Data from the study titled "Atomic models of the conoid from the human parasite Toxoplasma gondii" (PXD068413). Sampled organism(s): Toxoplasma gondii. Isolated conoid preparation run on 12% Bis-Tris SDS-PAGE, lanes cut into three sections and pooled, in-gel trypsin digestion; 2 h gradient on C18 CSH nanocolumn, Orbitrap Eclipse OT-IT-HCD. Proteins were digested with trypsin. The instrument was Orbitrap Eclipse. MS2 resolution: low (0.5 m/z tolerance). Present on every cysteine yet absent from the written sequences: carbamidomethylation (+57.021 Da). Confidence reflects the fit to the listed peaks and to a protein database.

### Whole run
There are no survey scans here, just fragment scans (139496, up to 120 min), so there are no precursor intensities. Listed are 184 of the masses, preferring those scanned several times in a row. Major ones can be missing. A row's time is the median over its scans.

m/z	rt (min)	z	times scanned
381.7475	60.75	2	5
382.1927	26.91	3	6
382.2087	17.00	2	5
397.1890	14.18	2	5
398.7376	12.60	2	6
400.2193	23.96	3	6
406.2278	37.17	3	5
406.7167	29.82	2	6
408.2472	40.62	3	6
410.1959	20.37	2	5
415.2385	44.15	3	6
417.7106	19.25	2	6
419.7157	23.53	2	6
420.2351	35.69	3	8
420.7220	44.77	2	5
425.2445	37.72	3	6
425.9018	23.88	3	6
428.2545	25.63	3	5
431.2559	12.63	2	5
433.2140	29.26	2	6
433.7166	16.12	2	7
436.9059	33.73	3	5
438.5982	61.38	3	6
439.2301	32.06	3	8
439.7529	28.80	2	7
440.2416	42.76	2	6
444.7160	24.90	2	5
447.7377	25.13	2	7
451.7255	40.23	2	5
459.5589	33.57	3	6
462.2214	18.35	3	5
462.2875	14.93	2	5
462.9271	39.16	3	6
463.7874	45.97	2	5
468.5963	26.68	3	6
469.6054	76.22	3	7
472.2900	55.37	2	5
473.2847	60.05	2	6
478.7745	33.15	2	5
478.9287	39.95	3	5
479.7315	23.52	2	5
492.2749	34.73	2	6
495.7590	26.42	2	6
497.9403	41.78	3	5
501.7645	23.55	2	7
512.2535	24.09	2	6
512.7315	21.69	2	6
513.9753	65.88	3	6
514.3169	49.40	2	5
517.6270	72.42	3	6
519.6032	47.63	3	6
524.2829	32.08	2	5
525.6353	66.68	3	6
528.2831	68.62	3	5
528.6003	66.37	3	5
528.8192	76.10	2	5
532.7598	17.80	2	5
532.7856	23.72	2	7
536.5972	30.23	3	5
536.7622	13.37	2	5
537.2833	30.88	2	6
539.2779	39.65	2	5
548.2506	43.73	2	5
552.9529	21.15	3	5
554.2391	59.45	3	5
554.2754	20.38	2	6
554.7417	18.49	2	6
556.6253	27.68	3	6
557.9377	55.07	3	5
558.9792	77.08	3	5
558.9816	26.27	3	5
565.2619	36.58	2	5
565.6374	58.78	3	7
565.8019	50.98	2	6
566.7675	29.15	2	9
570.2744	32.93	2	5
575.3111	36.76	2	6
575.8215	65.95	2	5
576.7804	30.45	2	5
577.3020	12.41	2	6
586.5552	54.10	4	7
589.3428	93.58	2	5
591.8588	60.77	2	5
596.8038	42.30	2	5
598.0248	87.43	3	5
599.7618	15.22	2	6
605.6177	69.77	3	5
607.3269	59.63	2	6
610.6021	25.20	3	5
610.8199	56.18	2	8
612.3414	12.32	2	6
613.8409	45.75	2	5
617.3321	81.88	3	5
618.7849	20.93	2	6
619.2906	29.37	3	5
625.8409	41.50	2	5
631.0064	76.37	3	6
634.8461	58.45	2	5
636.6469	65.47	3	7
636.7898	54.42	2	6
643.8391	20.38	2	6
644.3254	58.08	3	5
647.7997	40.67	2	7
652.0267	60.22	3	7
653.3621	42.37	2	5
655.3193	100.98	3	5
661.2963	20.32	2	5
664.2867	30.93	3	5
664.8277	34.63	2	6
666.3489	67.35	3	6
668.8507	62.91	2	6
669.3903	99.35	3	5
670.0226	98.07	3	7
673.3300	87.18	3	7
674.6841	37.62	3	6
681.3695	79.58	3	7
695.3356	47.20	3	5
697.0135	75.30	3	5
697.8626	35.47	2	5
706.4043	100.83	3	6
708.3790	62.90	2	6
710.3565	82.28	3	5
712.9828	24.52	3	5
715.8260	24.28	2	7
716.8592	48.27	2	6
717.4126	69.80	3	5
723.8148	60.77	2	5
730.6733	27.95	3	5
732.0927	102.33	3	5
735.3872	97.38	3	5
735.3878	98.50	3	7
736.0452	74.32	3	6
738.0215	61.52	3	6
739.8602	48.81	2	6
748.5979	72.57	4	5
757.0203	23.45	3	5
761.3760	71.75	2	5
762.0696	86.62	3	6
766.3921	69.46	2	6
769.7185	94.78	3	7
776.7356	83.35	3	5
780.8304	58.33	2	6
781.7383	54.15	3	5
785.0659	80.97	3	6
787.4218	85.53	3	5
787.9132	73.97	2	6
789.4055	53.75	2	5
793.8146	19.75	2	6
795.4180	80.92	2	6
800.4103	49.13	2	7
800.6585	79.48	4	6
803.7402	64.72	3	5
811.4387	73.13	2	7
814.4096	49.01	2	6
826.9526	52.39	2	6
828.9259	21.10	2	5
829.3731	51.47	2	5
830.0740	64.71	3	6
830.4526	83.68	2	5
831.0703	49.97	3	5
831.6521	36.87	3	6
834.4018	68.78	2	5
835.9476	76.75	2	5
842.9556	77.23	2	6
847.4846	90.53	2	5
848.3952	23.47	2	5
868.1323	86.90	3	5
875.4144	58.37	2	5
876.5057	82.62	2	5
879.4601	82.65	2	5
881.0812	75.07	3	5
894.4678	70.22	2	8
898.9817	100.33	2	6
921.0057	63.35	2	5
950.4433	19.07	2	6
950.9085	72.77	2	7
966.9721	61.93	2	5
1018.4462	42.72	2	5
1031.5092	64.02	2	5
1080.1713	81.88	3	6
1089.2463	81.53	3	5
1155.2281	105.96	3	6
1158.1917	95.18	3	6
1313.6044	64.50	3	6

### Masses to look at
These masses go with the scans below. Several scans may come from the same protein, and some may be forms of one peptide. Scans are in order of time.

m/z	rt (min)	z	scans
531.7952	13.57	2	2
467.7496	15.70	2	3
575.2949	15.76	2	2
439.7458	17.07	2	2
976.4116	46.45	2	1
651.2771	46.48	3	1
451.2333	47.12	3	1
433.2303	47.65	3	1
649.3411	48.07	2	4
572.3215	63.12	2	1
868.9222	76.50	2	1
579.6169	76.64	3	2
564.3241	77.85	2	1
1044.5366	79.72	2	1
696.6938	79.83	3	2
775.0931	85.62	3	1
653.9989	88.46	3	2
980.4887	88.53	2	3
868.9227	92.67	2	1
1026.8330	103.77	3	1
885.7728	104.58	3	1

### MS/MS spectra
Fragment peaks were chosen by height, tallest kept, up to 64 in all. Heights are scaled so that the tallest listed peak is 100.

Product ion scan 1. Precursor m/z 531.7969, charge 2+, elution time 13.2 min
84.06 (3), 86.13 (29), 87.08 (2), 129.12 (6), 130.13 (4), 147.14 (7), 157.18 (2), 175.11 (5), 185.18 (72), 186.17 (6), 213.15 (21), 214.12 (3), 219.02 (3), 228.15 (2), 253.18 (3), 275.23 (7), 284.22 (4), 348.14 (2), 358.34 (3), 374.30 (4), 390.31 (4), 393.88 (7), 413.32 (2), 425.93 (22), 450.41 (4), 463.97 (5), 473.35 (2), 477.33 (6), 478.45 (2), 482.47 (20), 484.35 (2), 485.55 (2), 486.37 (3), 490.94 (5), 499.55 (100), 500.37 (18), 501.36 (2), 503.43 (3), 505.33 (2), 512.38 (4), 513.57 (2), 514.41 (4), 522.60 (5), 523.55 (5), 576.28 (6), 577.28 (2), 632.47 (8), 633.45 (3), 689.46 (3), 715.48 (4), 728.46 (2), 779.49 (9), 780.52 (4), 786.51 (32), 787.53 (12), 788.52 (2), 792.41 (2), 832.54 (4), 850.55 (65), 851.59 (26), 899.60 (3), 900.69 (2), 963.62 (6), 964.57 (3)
Candidates:
* VIAM(+15.99)EEVKK (very strong)
Protein: Cytochrome b5 family heme/steroid binding domain-containing protein (TGRH88_006020, A0A7J6KEA4)
Fragment matches: 147.14 (y1), 275.23 (y2), 374.30 (y3), 503.43 (y4), 632.47 (y5), 779.49 (y6), 390.31 (y6^2), 850.55 (y7), 425.93 (y7^2), 963.62 (y8), 482.47 (y8^2), 213.15 (b2), 284.22 (b3), 689.46 (b6), 486.37 (y4-NH3), 832.54 (y7-H2O), 413.32 (b4-H2O), 899.60 (b8-NH3), 185.18 (a2), 86.13 (imm. L/I), 633.45 (y5 iso1), 780.52 (y6 iso1), 851.59 (y7 iso1), 900.69 (b8-NH3 iso1), 964.57 (y8 iso1)

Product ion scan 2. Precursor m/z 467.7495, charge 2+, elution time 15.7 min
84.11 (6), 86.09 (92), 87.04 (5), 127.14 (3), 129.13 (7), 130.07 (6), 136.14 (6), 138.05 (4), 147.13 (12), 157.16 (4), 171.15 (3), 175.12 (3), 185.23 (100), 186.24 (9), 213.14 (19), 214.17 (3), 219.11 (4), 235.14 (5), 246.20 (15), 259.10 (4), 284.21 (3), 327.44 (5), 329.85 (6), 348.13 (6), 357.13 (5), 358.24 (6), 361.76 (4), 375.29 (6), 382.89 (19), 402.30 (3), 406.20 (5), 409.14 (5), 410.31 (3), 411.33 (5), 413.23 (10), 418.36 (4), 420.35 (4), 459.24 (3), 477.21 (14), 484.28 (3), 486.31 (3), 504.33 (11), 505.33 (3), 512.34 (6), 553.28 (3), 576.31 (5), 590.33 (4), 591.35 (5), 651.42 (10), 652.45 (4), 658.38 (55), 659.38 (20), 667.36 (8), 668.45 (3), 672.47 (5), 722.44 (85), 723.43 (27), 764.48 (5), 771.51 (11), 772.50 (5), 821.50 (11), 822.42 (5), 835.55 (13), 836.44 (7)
Relative to scan 1, this peptide measures about 128.09 Da lighter. Recurring here: that scan's b2, b3 and y1. Shifted by that mass: scan 1's y3 to 246.20 (y2 here), y4 to 375.29 (y3 here), y5 to 504.33 (y4 here), y6 to 651.42 (y5 here), y7 to 722.44 (y6 here).
Candidates:
* VIAM(+15.99)EEVK (very strong)
Protein: Cytochrome b5 family heme/steroid binding domain-containing protein (TGRH88_006020, A0A7J6KEA4)
Fragment matches: 147.13 (y1), 246.20 (y2), 375.29 (y3), 504.33 (y4), 651.42 (y5), 722.44 (y6), 835.55 (y7), 213.14 (b2), 284.21 (b3), 129.13 (y1-H2O), 358.24 (y3-NH3), 486.31 (y4-H2O), 413.23 (b4-H2O), 185.23 (a2), 86.09 (imm. L/I), 505.33 (y4 iso1), 652.45 (y5 iso1), 723.43 (y6 iso1), 836.44 (y7 iso1)

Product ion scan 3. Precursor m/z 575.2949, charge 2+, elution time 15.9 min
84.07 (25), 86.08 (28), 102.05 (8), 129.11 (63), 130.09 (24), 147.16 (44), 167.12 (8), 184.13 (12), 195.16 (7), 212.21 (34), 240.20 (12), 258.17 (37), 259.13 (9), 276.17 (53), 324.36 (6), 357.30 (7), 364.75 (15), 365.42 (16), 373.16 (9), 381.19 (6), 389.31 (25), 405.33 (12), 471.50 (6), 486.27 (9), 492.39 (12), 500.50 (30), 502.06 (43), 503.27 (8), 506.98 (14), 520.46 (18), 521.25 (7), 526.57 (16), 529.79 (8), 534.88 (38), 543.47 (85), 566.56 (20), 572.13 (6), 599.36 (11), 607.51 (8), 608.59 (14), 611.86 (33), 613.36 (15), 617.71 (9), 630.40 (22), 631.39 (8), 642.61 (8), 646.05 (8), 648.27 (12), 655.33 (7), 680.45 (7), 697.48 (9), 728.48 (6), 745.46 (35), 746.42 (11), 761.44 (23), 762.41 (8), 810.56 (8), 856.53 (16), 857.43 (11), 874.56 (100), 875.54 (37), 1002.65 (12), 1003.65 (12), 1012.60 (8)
Candidates:
* M(+15.99)KEDQLLEK (very strong)
Protein: Apicomplexan specific, related protein (TGRH88_043580, A0A7J6K1F3)
Fragment matches: 147.16 (y1), 389.31 (y3), 630.40 (y5), 745.46 (y6), 874.56 (y7), 1002.65 (y8), 502.06 (y8^2), 405.33 (b3), 648.27 (b5), 761.44 (b6), 381.19 (b6^2), 129.11 (y1-H2O), 613.36 (y5-NH3), 728.48 (y6-NH3), 258.17 (b2-H2O), 276.17 (y2 or b2), 856.53 (y7-H2O or b7-H2O), 566.56 (prec-H2O^2), 86.08 (imm. L/I), 746.42 (y6 iso1), 762.41 (b6 iso1), 875.54 (y7 iso1)

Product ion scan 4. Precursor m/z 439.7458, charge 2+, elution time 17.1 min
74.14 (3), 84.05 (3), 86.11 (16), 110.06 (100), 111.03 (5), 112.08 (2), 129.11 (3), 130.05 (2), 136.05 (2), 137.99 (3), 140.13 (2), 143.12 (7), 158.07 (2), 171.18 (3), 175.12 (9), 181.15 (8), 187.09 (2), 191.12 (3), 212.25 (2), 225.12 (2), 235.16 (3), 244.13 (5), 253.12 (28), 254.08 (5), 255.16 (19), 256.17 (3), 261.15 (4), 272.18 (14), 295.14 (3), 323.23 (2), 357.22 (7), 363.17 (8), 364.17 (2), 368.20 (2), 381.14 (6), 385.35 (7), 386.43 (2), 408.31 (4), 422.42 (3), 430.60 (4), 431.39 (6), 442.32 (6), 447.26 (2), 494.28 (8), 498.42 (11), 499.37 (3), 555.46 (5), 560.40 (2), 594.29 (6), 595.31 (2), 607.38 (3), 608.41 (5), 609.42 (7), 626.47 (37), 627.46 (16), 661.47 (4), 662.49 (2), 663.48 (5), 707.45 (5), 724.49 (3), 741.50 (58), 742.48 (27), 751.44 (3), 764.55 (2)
Candidates:
* HDQLLPR (very strong)
Protein: Apicomplexan specific, related protein (TGRH88_043580, A0A7J6K1F3)
Fragment matches: 175.12 (y1), 272.18 (y2), 385.35 (y3), 498.42 (y4), 626.47 (y5), 741.50 (y6), 253.12 (b2), 381.14 (b3), 494.28 (b4), 607.38 (b5), 255.16 (y2-NH3), 609.42 (y5-NH3), 235.16 (b2-H2O), 363.17 (b3-H2O), 225.12 (a2), 86.11 (imm. L/I), 386.43 (y3 iso1), 499.37 (y4 iso1), 627.46 (y5 iso1), 742.48 (y6 iso1)

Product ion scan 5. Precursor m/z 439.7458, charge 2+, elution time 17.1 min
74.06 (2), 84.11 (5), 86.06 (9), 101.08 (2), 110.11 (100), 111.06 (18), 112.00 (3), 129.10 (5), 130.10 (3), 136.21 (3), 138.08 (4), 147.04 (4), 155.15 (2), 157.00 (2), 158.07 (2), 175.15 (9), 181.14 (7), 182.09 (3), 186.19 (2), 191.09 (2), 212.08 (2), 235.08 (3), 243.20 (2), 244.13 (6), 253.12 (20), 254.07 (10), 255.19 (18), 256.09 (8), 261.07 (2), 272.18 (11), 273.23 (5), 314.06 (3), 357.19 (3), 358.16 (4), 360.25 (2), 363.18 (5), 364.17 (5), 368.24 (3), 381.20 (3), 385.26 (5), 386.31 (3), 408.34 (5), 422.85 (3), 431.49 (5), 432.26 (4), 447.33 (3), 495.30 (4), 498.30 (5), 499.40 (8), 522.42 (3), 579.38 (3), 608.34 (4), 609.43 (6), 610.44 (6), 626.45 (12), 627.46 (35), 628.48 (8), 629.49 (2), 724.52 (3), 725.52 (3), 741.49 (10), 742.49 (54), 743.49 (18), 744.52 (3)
The same precursor as scan 4 and at about the same time. Recurring here: scan 4's b2, b3, y1, y2, y3, y4, y5 and y6.
Candidates:
* HDQLLPR (very strong)
Protein: Apicomplexan specific, related protein (TGRH88_043580, A0A7J6K1F3)
Fragment matches: 175.15 (y1), 272.18 (y2), 385.26 (y3), 498.30 (y4), 626.45 (y5), 741.49 (y6), 253.12 (b2), 381.20 (b3), 255.19 (y2-NH3), 368.24 (y3-NH3), 609.43 (y5-NH3), 235.08 (b2-H2O), 363.18 (b3-H2O), 364.17 (b3-NH3), 579.38 (a5), 86.06 (imm. L/I)

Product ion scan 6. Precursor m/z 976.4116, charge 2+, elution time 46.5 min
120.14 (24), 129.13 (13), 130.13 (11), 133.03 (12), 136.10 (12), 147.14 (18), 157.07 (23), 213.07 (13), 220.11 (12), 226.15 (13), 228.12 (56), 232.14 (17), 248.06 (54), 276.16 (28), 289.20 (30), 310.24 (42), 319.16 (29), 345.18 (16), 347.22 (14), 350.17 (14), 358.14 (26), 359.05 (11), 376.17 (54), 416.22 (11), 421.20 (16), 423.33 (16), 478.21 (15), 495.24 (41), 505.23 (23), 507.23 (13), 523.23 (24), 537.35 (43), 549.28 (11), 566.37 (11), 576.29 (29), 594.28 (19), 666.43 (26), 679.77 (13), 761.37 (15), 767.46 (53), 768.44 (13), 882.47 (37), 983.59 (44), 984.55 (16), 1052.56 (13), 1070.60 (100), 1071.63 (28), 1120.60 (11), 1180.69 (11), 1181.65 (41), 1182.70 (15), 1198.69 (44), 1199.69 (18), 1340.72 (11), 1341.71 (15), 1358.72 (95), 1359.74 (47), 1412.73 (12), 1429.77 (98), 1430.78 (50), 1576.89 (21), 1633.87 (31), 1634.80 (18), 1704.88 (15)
Candidates:
* SCAGFACQSTDTENLYK (very strong)
Protein: Apicomplexan specific, related protein (TGRH88_043580, A0A7J6K1F3)
Fragment matches: 147.14 (y1), 310.24 (y2), 423.33 (y3), 537.35 (y4), 666.43 (y5), 767.46 (y6), 882.47 (y7), 983.59 (y8), 1070.60 (y9), 1198.69 (y10), 1358.72 (y11), 1429.77 (y12), 1576.89 (y13), 1633.87 (y14), 1704.88 (y15), 248.06 (b2), 319.16 (b3), 376.17 (b4), 523.23 (b5), 594.28 (b6), 129.13 (y1-H2O), 1180.69 (y10-H2O), 1181.65 (y10-NH3), 1340.72 (y11-H2O), 1341.71 (y11-NH3), 1412.73 (y12-NH3), 358.14 (b4-H2O), 505.23 (b5-H2O), 576.29 (b6-H2O), 220.11 (a2), 495.24 (a5), 566.37 (a6), 1052.56 (y9-H2O or b10-H2O), 120.14 (imm. F), 136.10 (imm. Y), 768.44 (y6 iso1), 984.55 (y8 iso1), 1071.63 (y9 iso1), 1182.70 (y10-NH3 iso1), 1199.69 (y10 iso1), 1359.74 (y11 iso1), 1430.78 (y12 iso1), 1634.80 (y14 iso1)

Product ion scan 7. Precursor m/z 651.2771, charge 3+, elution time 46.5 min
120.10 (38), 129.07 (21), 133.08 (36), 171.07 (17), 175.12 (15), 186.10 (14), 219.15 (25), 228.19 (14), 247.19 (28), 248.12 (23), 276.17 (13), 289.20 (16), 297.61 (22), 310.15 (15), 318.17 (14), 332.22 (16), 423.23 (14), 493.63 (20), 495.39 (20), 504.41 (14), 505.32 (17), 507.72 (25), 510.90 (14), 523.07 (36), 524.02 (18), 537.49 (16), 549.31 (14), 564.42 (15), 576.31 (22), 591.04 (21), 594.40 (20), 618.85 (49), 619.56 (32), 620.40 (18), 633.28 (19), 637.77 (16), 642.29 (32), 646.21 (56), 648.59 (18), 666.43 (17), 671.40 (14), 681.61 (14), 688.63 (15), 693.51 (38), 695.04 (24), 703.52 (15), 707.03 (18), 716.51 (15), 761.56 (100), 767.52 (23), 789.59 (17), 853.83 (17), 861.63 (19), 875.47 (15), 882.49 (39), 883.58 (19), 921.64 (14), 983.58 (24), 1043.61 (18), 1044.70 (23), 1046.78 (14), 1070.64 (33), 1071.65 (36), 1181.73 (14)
Same neutral mass as scan 6, at another charge and at about the same time. Recurring here: that scan's y2, y3, y4, y5, y6, y7, y8 and y9.
Candidates:
* SCAGFACQSTDTENLYK (very strong)
Protein: Apicomplexan specific, related protein (TGRH88_043580, A0A7J6K1F3)
Fragment matches: 310.15 (y2), 423.23 (y3), 537.49 (y4), 666.43 (y5), 767.52 (y6), 882.49 (y7), 983.58 (y8), 1070.64 (y9), 594.40 (b6), 591.04 (y10-H2O^2), 505.32 (b5-H2O), 576.31 (b6-H2O), 120.10 (imm. F), 883.58 (y7 iso1)

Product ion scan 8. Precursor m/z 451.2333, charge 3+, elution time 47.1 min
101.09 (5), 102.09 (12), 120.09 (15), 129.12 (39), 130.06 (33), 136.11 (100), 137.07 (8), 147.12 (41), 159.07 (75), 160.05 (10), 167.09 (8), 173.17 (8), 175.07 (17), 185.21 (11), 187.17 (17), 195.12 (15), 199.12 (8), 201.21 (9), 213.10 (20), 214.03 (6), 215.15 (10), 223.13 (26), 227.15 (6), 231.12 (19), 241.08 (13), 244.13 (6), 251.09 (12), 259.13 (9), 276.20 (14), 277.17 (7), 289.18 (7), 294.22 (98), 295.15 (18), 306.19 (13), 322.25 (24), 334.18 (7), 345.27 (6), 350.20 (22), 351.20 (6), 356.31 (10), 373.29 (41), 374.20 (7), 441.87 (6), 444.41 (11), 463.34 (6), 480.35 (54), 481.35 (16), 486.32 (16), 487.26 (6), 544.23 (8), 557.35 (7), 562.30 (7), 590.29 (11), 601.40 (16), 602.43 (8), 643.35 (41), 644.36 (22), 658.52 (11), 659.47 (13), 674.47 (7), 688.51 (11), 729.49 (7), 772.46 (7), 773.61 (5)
Candidates:
* SYLSTAQDLPTR (very strong)
Protein: Apicomplexan specific, related protein (TGRH88_043580, A0A7J6K1F3)
Fragment matches: 175.07 (y1), 276.20 (y2), 373.29 (y3), 187.17 (y3^2), 486.32 (y4), 601.40 (y5), 729.49 (y6), 251.09 (b2), 259.13 (y2-NH3), 223.13 (a2), 356.31 (y6-H2O^2 or y3-NH3), 136.11 (imm. Y), 374.20 (y3 iso1), 487.26 (y4 iso1), 602.43 (y5 iso1)

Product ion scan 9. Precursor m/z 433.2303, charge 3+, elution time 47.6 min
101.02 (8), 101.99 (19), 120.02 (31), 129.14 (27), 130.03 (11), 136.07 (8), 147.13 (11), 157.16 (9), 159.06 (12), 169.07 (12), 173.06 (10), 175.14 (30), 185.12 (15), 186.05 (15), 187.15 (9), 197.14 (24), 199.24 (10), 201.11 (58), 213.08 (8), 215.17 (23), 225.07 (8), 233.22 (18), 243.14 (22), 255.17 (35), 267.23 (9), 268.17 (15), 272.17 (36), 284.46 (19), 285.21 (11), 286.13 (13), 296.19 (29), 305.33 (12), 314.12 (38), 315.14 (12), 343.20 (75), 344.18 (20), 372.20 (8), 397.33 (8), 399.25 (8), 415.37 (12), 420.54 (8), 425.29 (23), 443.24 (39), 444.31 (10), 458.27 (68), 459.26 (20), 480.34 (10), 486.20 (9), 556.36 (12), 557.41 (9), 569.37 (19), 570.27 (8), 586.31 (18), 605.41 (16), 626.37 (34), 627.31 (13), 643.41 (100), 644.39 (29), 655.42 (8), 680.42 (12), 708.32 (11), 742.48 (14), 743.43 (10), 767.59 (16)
Candidates:
* ELAEIVGQDAPR (very strong)
Protein: Apicomplexan specific, related protein (TGRH88_043580, A0A7J6K1F3)
Fragment matches: 175.14 (y1), 272.17 (y2), 343.20 (y3), 458.27 (y4), 586.31 (y5), 643.41 (y6), 742.48 (y7), 243.14 (b2), 314.12 (b3), 443.24 (b4), 556.36 (b5), 655.42 (b6), 157.16 (y1-H2O), 255.17 (y2-NH3), 296.19 (b3-H2O), 215.17 (a2), 444.31 (b4 iso1), 459.26 (y4 iso1), 644.39 (y6 iso1)

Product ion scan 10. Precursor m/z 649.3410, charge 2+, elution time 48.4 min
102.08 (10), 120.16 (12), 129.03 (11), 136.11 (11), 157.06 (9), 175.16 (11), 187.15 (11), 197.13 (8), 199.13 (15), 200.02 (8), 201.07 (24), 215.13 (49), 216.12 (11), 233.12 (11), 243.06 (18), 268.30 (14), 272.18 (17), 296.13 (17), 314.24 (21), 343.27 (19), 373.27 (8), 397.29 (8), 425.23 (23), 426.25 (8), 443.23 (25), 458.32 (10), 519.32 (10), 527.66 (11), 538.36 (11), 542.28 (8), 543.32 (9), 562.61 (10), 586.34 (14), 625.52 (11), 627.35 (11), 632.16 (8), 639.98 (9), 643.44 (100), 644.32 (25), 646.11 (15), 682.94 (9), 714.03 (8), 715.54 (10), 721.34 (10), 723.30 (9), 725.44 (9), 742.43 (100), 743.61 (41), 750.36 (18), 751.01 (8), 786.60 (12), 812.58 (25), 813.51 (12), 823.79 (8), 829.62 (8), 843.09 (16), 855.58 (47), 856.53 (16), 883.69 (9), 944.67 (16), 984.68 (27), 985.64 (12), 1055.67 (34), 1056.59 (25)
Same neutral mass as scan 9, in a different charge state. Shared peaks include scan 9's b4, y1, y2, y3, y4, y5, y6 and y7.
Candidates:
* ELAEIVGQDAPR (very strong)
Protein: Apicomplexan specific, related protein (TGRH88_043580, A0A7J6K1F3)
Fragment matches: 175.16 (y1), 272.18 (y2), 343.27 (y3), 458.32 (y4), 586.34 (y5), 643.44 (y6), 742.43 (y7), 855.58 (y8), 984.68 (y9), 1055.67 (y10), 243.06 (b2), 314.24 (b3), 443.23 (b4), 725.44 (y7-NH3), 296.13 (b3-H2O), 425.23 (b4-H2O), 538.36 (b5-H2O), 102.08 (a1), 215.13 (a2), 426.25 (b4-H2O iso1), 644.32 (y6 iso1), 743.61 (y7 iso1), 856.53 (y8 iso1), 985.64 (y9 iso1), 1056.59 (y10 iso1)

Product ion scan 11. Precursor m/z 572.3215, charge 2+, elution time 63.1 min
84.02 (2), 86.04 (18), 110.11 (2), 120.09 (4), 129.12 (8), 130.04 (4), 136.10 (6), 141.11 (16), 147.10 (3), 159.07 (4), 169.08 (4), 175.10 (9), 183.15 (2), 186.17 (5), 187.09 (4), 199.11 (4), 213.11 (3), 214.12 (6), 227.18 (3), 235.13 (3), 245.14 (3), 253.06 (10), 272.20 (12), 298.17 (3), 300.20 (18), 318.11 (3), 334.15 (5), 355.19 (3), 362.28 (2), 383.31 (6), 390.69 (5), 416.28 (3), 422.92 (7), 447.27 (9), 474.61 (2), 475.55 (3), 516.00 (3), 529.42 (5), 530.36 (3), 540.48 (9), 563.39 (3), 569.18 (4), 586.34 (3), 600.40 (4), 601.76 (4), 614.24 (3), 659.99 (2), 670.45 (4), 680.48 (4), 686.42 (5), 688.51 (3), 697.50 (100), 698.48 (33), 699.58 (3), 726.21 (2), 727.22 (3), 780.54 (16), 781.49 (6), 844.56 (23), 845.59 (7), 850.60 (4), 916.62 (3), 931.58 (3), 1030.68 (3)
Candidates:
* IWM(+15.99)PALIQR (very strong)
Protein: Apicomplexan specific, related protein (TGRH88_043580, A0A7J6K1F3)
Fragment matches: 175.10 (y1), 416.28 (y3), 529.42 (y4), 600.40 (y5), 697.50 (y6), 844.56 (y7), 1030.68 (y8), 300.20 (b2), 447.27 (b3), 680.48 (y6-NH3), 272.20 (a2), 563.39 (prec-H2O^2), 159.07 (imm. W), 698.48 (y6 iso1), 845.59 (y7 iso1)

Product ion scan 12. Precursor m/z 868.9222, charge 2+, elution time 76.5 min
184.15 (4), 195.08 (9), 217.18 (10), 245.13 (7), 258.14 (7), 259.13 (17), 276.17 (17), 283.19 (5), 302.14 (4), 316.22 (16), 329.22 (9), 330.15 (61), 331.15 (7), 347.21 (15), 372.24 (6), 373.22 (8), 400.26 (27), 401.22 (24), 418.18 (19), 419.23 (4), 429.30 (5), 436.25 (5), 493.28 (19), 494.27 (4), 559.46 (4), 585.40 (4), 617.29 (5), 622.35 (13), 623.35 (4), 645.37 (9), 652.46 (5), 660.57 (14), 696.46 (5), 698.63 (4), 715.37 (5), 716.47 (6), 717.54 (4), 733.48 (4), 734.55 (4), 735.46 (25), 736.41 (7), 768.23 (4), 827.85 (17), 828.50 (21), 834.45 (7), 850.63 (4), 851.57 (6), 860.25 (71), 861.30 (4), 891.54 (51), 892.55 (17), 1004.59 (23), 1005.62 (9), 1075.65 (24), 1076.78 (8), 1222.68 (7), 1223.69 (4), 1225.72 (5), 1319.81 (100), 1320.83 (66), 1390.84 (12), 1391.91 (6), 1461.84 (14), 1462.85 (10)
Candidates:
* QM(+15.99)AAPFAIGVLEGCEK (very strong)
Protein: Cytochrome b5 family heme/steroid binding domain-containing protein (TGRH88_006020, A0A7J6KEA4)
Fragment matches: 436.25 (y3), 493.28 (y4), 622.35 (y5), 735.46 (y6), 834.45 (y7), 891.54 (y8), 1004.59 (y9), 1075.65 (y10), 1222.68 (y11), 1319.81 (y12), 660.57 (y12^2), 1390.84 (y13), 1461.84 (y14), 347.21 (b3), 418.18 (b4), 733.48 (b7), 259.13 (b2-NH3), 329.22 (b3-H2O), 330.15 (b3-NH3), 400.26 (b4-H2O), 645.37 (b6-NH3), 715.37 (b7-H2O), 716.47 (b7-NH3), 828.50 (b8-H2O), 276.17 (b2 or y2), 860.25 (prec-H2O^2), 494.27 (y4 iso1), 623.35 (y5 iso1), 717.54 (b7-NH3 iso1), 736.41 (y6 iso1), 892.55 (y8 iso1), 1005.62 (y9 iso1), 1076.78 (y10 iso1), 1223.69 (y11 iso1), 1320.83 (y12 iso1), 1391.91 (y13 iso1), 1462.85 (y14 iso1)

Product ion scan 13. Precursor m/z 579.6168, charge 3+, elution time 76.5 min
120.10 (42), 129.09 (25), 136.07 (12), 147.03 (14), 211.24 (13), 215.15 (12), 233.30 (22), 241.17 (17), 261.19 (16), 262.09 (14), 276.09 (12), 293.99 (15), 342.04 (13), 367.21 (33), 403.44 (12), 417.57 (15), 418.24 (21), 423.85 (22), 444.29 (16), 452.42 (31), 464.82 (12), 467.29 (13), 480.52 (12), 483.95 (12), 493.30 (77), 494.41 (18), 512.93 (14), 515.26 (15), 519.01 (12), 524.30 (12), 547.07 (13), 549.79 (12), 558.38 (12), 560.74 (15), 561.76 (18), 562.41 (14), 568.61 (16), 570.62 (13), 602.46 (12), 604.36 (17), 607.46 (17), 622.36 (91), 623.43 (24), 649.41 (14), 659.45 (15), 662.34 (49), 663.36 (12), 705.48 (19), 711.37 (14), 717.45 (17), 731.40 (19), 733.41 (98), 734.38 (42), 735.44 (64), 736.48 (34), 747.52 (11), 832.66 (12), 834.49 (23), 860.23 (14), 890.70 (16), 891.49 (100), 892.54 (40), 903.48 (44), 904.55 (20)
The same neutral mass as scan 12, in a different charge state and at about the same time. Shared peaks include that scan's b7, y4, y5, y6, y7 and y8.
Candidates:
* QM(+15.99)AAPFAIGVLEGCEK (very strong)
Protein: Cytochrome b5 family heme/steroid binding domain-containing protein (TGRH88_006020, A0A7J6KEA4)
Fragment matches: 147.03 (y1), 493.30 (y4), 622.36 (y5), 735.44 (y6), 834.49 (y7), 891.49 (y8), 515.26 (b5), 662.34 (b6), 733.41 (b7), 367.21 (b7^2), 423.85 (b8^2), 903.48 (b9), 452.42 (b9^2), 558.38 (b11^2), 276.09 (b2 or y2), 418.24 (b4 or y3-H2O), 731.40 (y14^2 or b14^2), 120.10 (imm. F), 494.41 (y4 iso1), 623.43 (y5 iso1), 663.36 (b6 iso1), 734.38 (b7 iso1), 736.48 (y6 iso1), 892.54 (y8 iso1), 904.55 (b9 iso1)

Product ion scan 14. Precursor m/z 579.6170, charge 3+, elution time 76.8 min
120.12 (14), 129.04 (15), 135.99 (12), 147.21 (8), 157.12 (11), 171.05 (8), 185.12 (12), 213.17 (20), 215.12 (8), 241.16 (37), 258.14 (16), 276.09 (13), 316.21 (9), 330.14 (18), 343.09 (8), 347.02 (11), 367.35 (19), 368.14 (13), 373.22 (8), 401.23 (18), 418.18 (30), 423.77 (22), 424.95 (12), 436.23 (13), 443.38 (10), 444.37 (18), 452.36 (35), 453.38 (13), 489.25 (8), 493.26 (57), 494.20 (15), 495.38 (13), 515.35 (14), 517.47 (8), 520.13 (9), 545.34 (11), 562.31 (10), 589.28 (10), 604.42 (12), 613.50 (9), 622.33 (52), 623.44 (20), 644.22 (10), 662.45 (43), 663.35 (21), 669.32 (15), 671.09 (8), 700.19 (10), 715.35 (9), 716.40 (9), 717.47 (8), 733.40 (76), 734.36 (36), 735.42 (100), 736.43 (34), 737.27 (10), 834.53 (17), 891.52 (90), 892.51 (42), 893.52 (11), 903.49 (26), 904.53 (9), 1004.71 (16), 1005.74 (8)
Same precursor as scan 13 and at about the same time. Shared peaks include that scan's b9, b9^2, y1, y4, y5, y6, y7 and y8.
Candidates:
* QM(+15.99)AAPFAIGVLEGCEK (very strong)
Protein: Cytochrome b5 family heme/steroid binding domain-containing protein (TGRH88_006020, A0A7J6KEA4)
Fragment matches: 147.21 (y1), 436.23 (y3), 493.26 (y4), 622.33 (y5), 735.42 (y6), 834.53 (y7), 891.52 (y8), 1004.71 (y9), 515.35 (b5), 662.45 (b6), 733.40 (b7), 423.77 (b8^2), 903.49 (b9), 452.36 (b9^2), 330.14 (b3-NH3), 401.23 (b4-NH3), 715.35 (b7-H2O), 716.40 (b7-NH3), 443.38 (b9-H2O^2), 258.14 (b2-H2O or y2-H2O), 276.09 (b2 or y2), 120.12 (imm. F), 494.20 (y4 iso1), 623.44 (y5 iso1), 663.35 (b6 iso1), 734.36 (b7 iso1), 736.43 (y6 iso1), 892.51 (y8 iso1), 904.53 (b9 iso1), 1005.74 (y9 iso1)

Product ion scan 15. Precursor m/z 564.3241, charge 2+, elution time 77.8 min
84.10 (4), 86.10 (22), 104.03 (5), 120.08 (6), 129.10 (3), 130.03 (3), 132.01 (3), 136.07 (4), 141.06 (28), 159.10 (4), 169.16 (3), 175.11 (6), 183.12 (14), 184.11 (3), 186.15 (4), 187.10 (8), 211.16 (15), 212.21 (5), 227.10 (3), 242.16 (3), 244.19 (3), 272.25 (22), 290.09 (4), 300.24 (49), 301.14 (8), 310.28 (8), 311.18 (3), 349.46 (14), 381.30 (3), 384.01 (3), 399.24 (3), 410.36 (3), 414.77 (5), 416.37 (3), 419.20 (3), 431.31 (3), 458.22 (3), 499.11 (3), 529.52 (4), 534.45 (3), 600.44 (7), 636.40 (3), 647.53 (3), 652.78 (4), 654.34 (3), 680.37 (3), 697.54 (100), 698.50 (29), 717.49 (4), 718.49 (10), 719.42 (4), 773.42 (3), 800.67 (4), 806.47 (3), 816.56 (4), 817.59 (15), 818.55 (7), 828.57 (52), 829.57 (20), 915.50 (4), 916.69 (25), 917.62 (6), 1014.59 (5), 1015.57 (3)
Against scan 11, this peptide measures about 15.99 Da lighter. Shared peaks include scan 11's b2, y1, y3, y4, y5 and y6. Moved by the same mass: that scan's b3 to 431.31, y7 to 828.57, y8 to 1014.59.
Candidates:
* IWMPALIQR (very strong)
Protein: Apicomplexan specific, related protein (TGRH88_043580, A0A7J6K1F3)
Fragment matches: 175.11 (y1), 416.37 (y3), 529.52 (y4), 600.44 (y5), 697.54 (y6), 349.46 (y6^2), 828.57 (y7), 414.77 (y7^2), 1014.59 (y8), 300.24 (b2), 431.31 (b3), 399.24 (y3-NH3), 272.25 (a2), 104.03 (imm. M), 159.10 (imm. W), 698.50 (y6 iso1), 829.57 (y7 iso1), 1015.57 (y8 iso1)

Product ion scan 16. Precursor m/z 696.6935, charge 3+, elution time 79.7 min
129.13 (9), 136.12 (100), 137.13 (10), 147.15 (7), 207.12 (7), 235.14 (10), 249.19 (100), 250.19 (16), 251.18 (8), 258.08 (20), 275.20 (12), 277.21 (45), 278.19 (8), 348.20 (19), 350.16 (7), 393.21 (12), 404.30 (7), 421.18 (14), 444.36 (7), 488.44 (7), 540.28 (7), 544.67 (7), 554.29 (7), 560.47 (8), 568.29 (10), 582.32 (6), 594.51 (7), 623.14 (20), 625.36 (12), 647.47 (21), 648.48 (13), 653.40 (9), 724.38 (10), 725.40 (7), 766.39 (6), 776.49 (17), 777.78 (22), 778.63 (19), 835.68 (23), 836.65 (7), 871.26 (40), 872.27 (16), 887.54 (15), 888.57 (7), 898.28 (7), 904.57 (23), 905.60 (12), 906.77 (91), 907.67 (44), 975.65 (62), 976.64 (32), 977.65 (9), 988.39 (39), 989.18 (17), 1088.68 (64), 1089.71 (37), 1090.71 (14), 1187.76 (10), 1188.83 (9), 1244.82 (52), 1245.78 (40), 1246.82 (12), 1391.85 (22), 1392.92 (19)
Candidates:
* IYAADYFGVLAQESGVEKK (very strong)
Protein: Apicomplexan specific, related protein (TGRH88_043580, A0A7J6K1F3)
Fragment matches: 147.15 (y1), 275.20 (y2), 404.30 (y3), 560.47 (y5), 647.47 (y6), 776.49 (y7), 904.57 (y8), 975.65 (y9), 488.44 (y9^2), 1088.68 (y10), 1187.76 (y11), 594.51 (y11^2), 1244.82 (y12), 623.14 (y12^2), 1391.85 (y13), 835.68 (y15^2), 871.26 (y16^2), 906.77 (y17^2), 988.39 (y18^2), 277.21 (b2), 348.20 (b3), 887.54 (y8-NH3), 249.19 (a2), 136.12 (imm. Y), 888.57 (y8-NH3 iso1), 905.60 (y8 iso1), 976.64 (y9 iso1), 1089.71 (y10 iso1), 1245.78 (y12 iso1), 1392.92 (y13 iso1)

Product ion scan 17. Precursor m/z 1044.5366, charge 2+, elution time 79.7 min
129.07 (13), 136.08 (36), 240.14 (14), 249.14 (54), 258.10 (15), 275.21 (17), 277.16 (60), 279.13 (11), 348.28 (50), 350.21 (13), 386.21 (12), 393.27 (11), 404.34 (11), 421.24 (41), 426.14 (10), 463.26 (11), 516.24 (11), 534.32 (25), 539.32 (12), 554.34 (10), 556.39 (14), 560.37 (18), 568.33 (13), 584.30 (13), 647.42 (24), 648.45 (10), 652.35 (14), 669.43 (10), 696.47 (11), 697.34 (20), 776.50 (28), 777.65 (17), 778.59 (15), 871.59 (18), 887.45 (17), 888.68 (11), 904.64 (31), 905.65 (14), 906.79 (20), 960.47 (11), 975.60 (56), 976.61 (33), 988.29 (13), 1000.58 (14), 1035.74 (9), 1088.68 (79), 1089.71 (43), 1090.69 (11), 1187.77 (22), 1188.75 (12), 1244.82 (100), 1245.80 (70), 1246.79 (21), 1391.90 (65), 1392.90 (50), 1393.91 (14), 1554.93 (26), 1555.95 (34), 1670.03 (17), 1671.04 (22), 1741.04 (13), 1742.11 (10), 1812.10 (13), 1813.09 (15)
The same neutral mass as scan 16, at another charge and at about the same time. The peaks in common include that scan's y8, y9, y10, y11, y12, y13, y17^2 and y18^2.
Candidates:
* IYAADYFGVLAQESGVEKK (very strong)
Protein: Apicomplexan specific, related protein (TGRH88_043580, A0A7J6K1F3)
Fragment matches: 275.21 (y2), 404.34 (y3), 560.37 (y5), 647.42 (y6), 776.50 (y7), 904.64 (y8), 975.60 (y9), 1088.68 (y10), 1187.77 (y11), 1244.82 (y12), 1391.90 (y13), 696.47 (y13^2), 1554.93 (y14), 1670.03 (y15), 1741.04 (y16), 1812.10 (y17), 906.79 (y17^2), 988.29 (y18^2), 277.16 (b2), 348.28 (b3), 534.32 (b5), 697.34 (b6), 1000.58 (b9), 887.45 (y8-NH3), 516.24 (b5-H2O), 249.14 (a2), 669.43 (a6), 1035.74 (prec-H2O^2), 136.08 (imm. Y), 648.45 (y6 iso1), 777.65 (y7 iso1), 905.65 (y8 iso1), 976.61 (y9 iso1), 1089.71 (y10 iso1), 1188.75 (y11 iso1), 1245.80 (y12 iso1), 1392.90 (y13 iso1), 1742.11 (y16 iso1), 1813.09 (y17 iso1)

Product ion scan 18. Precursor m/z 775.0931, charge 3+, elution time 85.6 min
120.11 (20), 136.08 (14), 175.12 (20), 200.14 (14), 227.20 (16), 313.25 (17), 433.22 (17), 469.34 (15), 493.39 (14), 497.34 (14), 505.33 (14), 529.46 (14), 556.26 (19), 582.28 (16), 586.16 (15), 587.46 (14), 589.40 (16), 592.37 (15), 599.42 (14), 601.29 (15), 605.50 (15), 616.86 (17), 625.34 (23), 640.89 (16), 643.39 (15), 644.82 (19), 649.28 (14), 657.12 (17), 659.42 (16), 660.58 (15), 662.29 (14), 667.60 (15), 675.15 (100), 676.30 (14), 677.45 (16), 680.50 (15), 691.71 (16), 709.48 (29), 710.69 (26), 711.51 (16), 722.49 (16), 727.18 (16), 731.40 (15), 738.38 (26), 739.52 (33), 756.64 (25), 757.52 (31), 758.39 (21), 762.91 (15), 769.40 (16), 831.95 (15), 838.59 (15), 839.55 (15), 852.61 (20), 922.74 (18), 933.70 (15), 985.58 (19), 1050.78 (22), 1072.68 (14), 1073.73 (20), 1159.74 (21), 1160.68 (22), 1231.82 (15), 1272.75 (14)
Candidates:
* LRQVQLLAQLSSFEGNVYTR as its M+1 isotope (very strong)
Protein: Apicomplexan specific, related protein (TGRH88_043580, A0A7J6K1F3)
Fragment matches: 175.12 (y1), 709.48 (y6), 838.59 (y7), 985.58 (y8), 493.39 (y8^2), 1072.68 (y9), 1159.74 (y10), 1272.75 (y11), 497.34 (b4), 625.34 (b5), 313.25 (b5^2), 738.38 (b6), 922.74 (b8), 1050.78 (b9), 933.70 (b17-H2O^2), 120.11 (imm. F), 136.08 (imm. Y)

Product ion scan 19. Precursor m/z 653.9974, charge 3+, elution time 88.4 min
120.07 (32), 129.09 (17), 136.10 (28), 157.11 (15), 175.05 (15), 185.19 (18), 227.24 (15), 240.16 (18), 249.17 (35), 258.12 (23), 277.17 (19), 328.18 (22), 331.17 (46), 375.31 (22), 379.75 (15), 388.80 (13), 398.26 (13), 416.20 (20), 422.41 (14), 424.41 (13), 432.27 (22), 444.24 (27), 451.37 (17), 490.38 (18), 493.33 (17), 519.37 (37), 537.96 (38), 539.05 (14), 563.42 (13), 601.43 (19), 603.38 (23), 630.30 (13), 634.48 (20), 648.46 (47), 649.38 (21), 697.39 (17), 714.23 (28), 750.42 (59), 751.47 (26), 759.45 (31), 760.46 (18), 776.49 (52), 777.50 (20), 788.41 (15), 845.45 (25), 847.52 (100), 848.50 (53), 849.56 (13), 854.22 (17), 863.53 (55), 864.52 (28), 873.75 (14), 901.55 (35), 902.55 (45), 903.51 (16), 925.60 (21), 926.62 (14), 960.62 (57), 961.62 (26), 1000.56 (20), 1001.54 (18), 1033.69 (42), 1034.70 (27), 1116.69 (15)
Against scan 17, this peptide measures about 128.09 Da lighter. Recurring here: that scan's b2, b6 and b9. Shifted by that mass: that scan's y5 to 432.27 (y4 here), y6 to 519.37 (y5 here), y7 to 648.46 (y6 here), y8 to 776.49 (y7 here), y9 to 847.52 (y8 here).
Candidates:
* IYAADYFGVLAQESGVEK (very strong)
Protein: Apicomplexan specific, related protein (TGRH88_043580, A0A7J6K1F3)
Fragment matches: 375.31 (y3), 432.27 (y4), 519.37 (y5), 648.46 (y6), 776.49 (y7), 388.80 (y7^2), 847.52 (y8), 424.41 (y8^2), 960.62 (y9), 1116.69 (y11), 714.23 (y13^2), 277.17 (b2), 697.39 (b6), 901.55 (b8), 1000.56 (b9), 759.45 (y7-NH3), 249.17 (a2), 120.07 (imm. F), 136.10 (imm. Y), 649.38 (y6 iso1), 760.46 (y7-NH3 iso1), 777.50 (y7 iso1), 848.50 (y8 iso1), 961.62 (y9 iso1)

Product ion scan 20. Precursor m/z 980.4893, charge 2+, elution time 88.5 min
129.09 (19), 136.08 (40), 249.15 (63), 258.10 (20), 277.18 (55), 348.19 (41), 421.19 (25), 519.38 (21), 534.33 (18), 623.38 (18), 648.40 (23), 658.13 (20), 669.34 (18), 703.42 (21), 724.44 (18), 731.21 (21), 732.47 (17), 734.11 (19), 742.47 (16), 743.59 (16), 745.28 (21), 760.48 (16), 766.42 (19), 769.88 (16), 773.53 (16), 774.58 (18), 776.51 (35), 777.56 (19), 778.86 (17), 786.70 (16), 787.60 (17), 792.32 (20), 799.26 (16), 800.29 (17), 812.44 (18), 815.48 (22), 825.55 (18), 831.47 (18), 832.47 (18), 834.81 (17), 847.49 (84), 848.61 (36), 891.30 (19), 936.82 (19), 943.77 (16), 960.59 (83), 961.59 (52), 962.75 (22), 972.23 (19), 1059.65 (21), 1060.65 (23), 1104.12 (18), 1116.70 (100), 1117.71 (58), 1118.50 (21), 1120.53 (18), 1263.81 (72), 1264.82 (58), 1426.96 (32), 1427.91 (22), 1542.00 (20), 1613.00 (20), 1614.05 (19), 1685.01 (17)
Same neutral mass as scan 19, at another charge and at about the same time. Shared peaks include that scan's b2, y5, y6, y7, y8, y9 and y11.
Candidates:
* IYAADYFGVLAQESGVEK (very strong)
Protein: Apicomplexan specific, related protein (TGRH88_043580, A0A7J6K1F3)
Fragment matches: 519.38 (y5), 648.40 (y6), 776.51 (y7), 847.49 (y8), 960.59 (y9), 1059.65 (y10), 1116.70 (y11), 1263.81 (y12), 1426.96 (y13), 1613.00 (y15), 277.18 (b2), 348.19 (b3), 534.33 (b5), 1685.01 (b16), 129.09 (y1-H2O), 623.38 (y12-H2O^2), 249.15 (a2), 669.34 (a6), 136.08 (imm. Y), 777.56 (y7 iso1), 848.61 (y8 iso1), 961.59 (y9 iso1), 1117.71 (y11 iso1), 1264.82 (y12 iso1), 1427.91 (y13 iso1), 1614.05 (y15 iso1)

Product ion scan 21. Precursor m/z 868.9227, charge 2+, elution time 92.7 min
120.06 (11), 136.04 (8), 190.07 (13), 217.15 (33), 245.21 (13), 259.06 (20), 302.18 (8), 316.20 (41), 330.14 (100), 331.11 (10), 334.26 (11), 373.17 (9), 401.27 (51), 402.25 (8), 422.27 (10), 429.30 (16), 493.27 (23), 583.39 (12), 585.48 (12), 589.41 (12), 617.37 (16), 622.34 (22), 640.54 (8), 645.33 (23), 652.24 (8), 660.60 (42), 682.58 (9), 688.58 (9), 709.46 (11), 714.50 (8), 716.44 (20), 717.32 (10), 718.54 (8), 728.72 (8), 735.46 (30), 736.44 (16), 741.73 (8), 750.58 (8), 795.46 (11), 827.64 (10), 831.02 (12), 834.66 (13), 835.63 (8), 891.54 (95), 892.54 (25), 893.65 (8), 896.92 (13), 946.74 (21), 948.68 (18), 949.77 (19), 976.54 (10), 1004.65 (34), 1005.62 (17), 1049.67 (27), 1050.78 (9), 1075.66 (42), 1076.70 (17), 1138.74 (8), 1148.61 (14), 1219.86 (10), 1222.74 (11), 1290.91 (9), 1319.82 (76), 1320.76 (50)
The same precursor as scan 12, but 16 min later. The peaks in common include scan 12's y5, y6, y8, y9, y10, y11, y12 and y12^2.
Candidates:
* QM(+15.99)AAPFAIGVLEGCEK (very strong)
Protein: Cytochrome b5 family heme/steroid binding domain-containing protein (TGRH88_006020, A0A7J6KEA4)
Fragment matches: 493.27 (y4), 622.34 (y5), 735.46 (y6), 891.54 (y8), 1004.65 (y9), 1075.66 (y10), 1222.74 (y11), 1319.82 (y12), 660.60 (y12^2), 330.14 (b3-NH3), 401.27 (b4-NH3), 645.33 (b6-NH3), 716.44 (b7-NH3), 120.06 (imm. F), 402.25 (b4-NH3 iso1), 717.32 (b7-NH3 iso1), 736.44 (y6 iso1), 892.54 (y8 iso1), 1005.62 (y9 iso1), 1076.70 (y10 iso1), 1320.76 (y12 iso1)

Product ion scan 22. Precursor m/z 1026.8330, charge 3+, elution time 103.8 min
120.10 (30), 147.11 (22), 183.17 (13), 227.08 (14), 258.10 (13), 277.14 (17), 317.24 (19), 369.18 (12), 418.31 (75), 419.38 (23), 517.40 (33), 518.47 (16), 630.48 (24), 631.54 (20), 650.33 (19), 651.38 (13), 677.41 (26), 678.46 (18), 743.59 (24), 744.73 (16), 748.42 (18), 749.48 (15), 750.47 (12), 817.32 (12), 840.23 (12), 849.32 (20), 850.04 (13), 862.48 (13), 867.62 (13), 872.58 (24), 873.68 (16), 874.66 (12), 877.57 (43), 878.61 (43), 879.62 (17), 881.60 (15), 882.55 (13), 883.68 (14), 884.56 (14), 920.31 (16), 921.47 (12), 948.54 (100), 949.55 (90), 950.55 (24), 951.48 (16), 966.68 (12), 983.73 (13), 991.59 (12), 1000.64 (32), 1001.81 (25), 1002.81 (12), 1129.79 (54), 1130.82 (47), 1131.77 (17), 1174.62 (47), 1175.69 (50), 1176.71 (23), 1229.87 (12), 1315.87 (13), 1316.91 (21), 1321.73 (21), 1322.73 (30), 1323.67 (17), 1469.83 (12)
Candidates: unidentified

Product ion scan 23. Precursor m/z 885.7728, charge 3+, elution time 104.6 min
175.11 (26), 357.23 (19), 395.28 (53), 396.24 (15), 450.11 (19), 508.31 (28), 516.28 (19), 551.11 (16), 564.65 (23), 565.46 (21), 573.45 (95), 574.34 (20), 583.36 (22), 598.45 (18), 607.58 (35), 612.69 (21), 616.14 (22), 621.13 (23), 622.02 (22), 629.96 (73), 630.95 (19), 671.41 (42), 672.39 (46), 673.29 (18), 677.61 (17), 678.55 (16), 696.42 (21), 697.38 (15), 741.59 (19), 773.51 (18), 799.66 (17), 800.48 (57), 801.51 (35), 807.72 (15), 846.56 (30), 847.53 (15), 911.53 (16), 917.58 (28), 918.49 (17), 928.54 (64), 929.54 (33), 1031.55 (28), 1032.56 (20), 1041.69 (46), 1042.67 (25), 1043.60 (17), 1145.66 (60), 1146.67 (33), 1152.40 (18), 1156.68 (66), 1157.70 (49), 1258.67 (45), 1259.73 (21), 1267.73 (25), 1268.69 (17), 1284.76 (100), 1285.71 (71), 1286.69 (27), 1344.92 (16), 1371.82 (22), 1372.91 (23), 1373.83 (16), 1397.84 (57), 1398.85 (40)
Candidates:
* VRTEADSSANNLLQDLQEYLGYR (very strong)
Protein: Apicomplexan specific, related protein (TGRH88_043580, A0A7J6K1F3)
Fragment matches: 175.11 (y1), 395.28 (y3), 508.31 (y4), 671.41 (y5), 800.48 (y6), 928.54 (y7), 1041.69 (y8), 1156.68 (y9), 1284.76 (y10), 1397.84 (y11), 357.23 (b3), 672.39 (b6), 846.56 (b8), 917.58 (b9), 1031.55 (b10), 516.28 (b10^2), 1145.66 (b11), 573.45 (b11^2), 1258.67 (b12), 629.96 (b12^2), 1371.82 (b13), 911.53 (y7-NH3), 1267.73 (y10-NH3), 621.13 (b12-H2O^2), 677.61 (b13-H2O^2), 741.59 (b14-H2O^2 or b7-H2O), 396.24 (y3 iso1), 673.29 (b6 iso1), 801.51 (y6 iso1), 847.53 (b8 iso1), 918.49 (b9 iso1), 929.54 (y7 iso1), 1032.56 (b10 iso1), 1042.67 (y8 iso1), 1146.67 (b11 iso1), 1157.70 (y9 iso1), 1259.73 (b12 iso1), 1268.69 (y10-NH3 iso1), 1285.71 (y10 iso1), 1372.91 (b13 iso1), 1398.85 (y11 iso1)

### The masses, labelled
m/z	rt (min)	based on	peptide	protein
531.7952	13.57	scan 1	VIAM(+15.99)EEVKK	Cytochrome b5 family heme/steroid binding domain-containing protein (A0A7J6KEA4)
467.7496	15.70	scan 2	VIAM(+15.99)EEVK	Cytochrome b5 family heme/steroid binding domain-containing protein (A0A7J6KEA4)
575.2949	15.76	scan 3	M(+15.99)KEDQLLEK	Apicomplexan specific, related protein (A0A7J6K1F3)
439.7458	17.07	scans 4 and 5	HDQLLPR	Apicomplexan specific, related protein (A0A7J6K1F3)
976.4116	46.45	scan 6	SCAGFACQSTDTENLYK	Apicomplexan specific, related protein (A0A7J6K1F3)
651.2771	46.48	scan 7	SCAGFACQSTDTENLYK	Apicomplexan specific, related protein (A0A7J6K1F3)
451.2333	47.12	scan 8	SYLSTAQDLPTR	Apicomplexan specific, related protein (A0A7J6K1F3)
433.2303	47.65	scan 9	ELAEIVGQDAPR	Apicomplexan specific, related protein (A0A7J6K1F3)
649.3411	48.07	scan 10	ELAEIVGQDAPR	Apicomplexan specific, related protein (A0A7J6K1F3)
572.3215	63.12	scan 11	IWM(+15.99)PALIQR	Apicomplexan specific, related protein (A0A7J6K1F3)
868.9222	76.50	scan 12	QM(+15.99)AAPFAIGVLEGCEK	Cytochrome b5 family heme/steroid binding domain-containing protein (A0A7J6KEA4)
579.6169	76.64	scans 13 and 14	QM(+15.99)AAPFAIGVLEGCEK	Cytochrome b5 family heme/steroid binding domain-containing protein (A0A7J6KEA4)
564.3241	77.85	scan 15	IWMPALIQR	Apicomplexan specific, related protein (A0A7J6K1F3)
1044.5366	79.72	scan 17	IYAADYFGVLAQESGVEKK	Apicomplexan specific, related protein (A0A7J6K1F3)
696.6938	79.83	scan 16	IYAADYFGVLAQESGVEKK	Apicomplexan specific, related protein (A0A7J6K1F3)
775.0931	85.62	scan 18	LRQVQLLAQLSSFEGNVYTR as its M+1 isotope	Apicomplexan specific, related protein (A0A7J6K1F3)
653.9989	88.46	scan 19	IYAADYFGVLAQESGVEK	Apicomplexan specific, related protein (A0A7J6K1F3)
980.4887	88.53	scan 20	IYAADYFGVLAQESGVEK	Apicomplexan specific, related protein (A0A7J6K1F3)
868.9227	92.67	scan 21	QM(+15.99)AAPFAIGVLEGCEK	Cytochrome b5 family heme/steroid binding domain-containing protein (A0A7J6KEA4)
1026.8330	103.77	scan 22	no label	-
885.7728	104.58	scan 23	VRTEADSSANNLLQDLQEYLGYR	Apicomplexan specific, related protein (A0A7J6K1F3)

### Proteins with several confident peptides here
- Scans 1, 2, 12, 13, 14 and 21: 3 peptides of Cytochrome b5 family heme/steroid binding domain-containing protein (TGRH88_006020, A0A7J6KEA4). These scans cover residues 12-20 and 75-90 of its 143 residues.
- Scans 3, 4, 5, 6, 7, 8, 9, 10, 11, 15, 16, 17, 18, 19, 20 and 23: 10 peptides of Apicomplexan specific, related protein (TGRH88_043580, A0A7J6K1F3). These scans cover residues 1-9, 126-137, 160-171, 180-196, 211-240, 265-283 and 352-380 of its 1003 residues.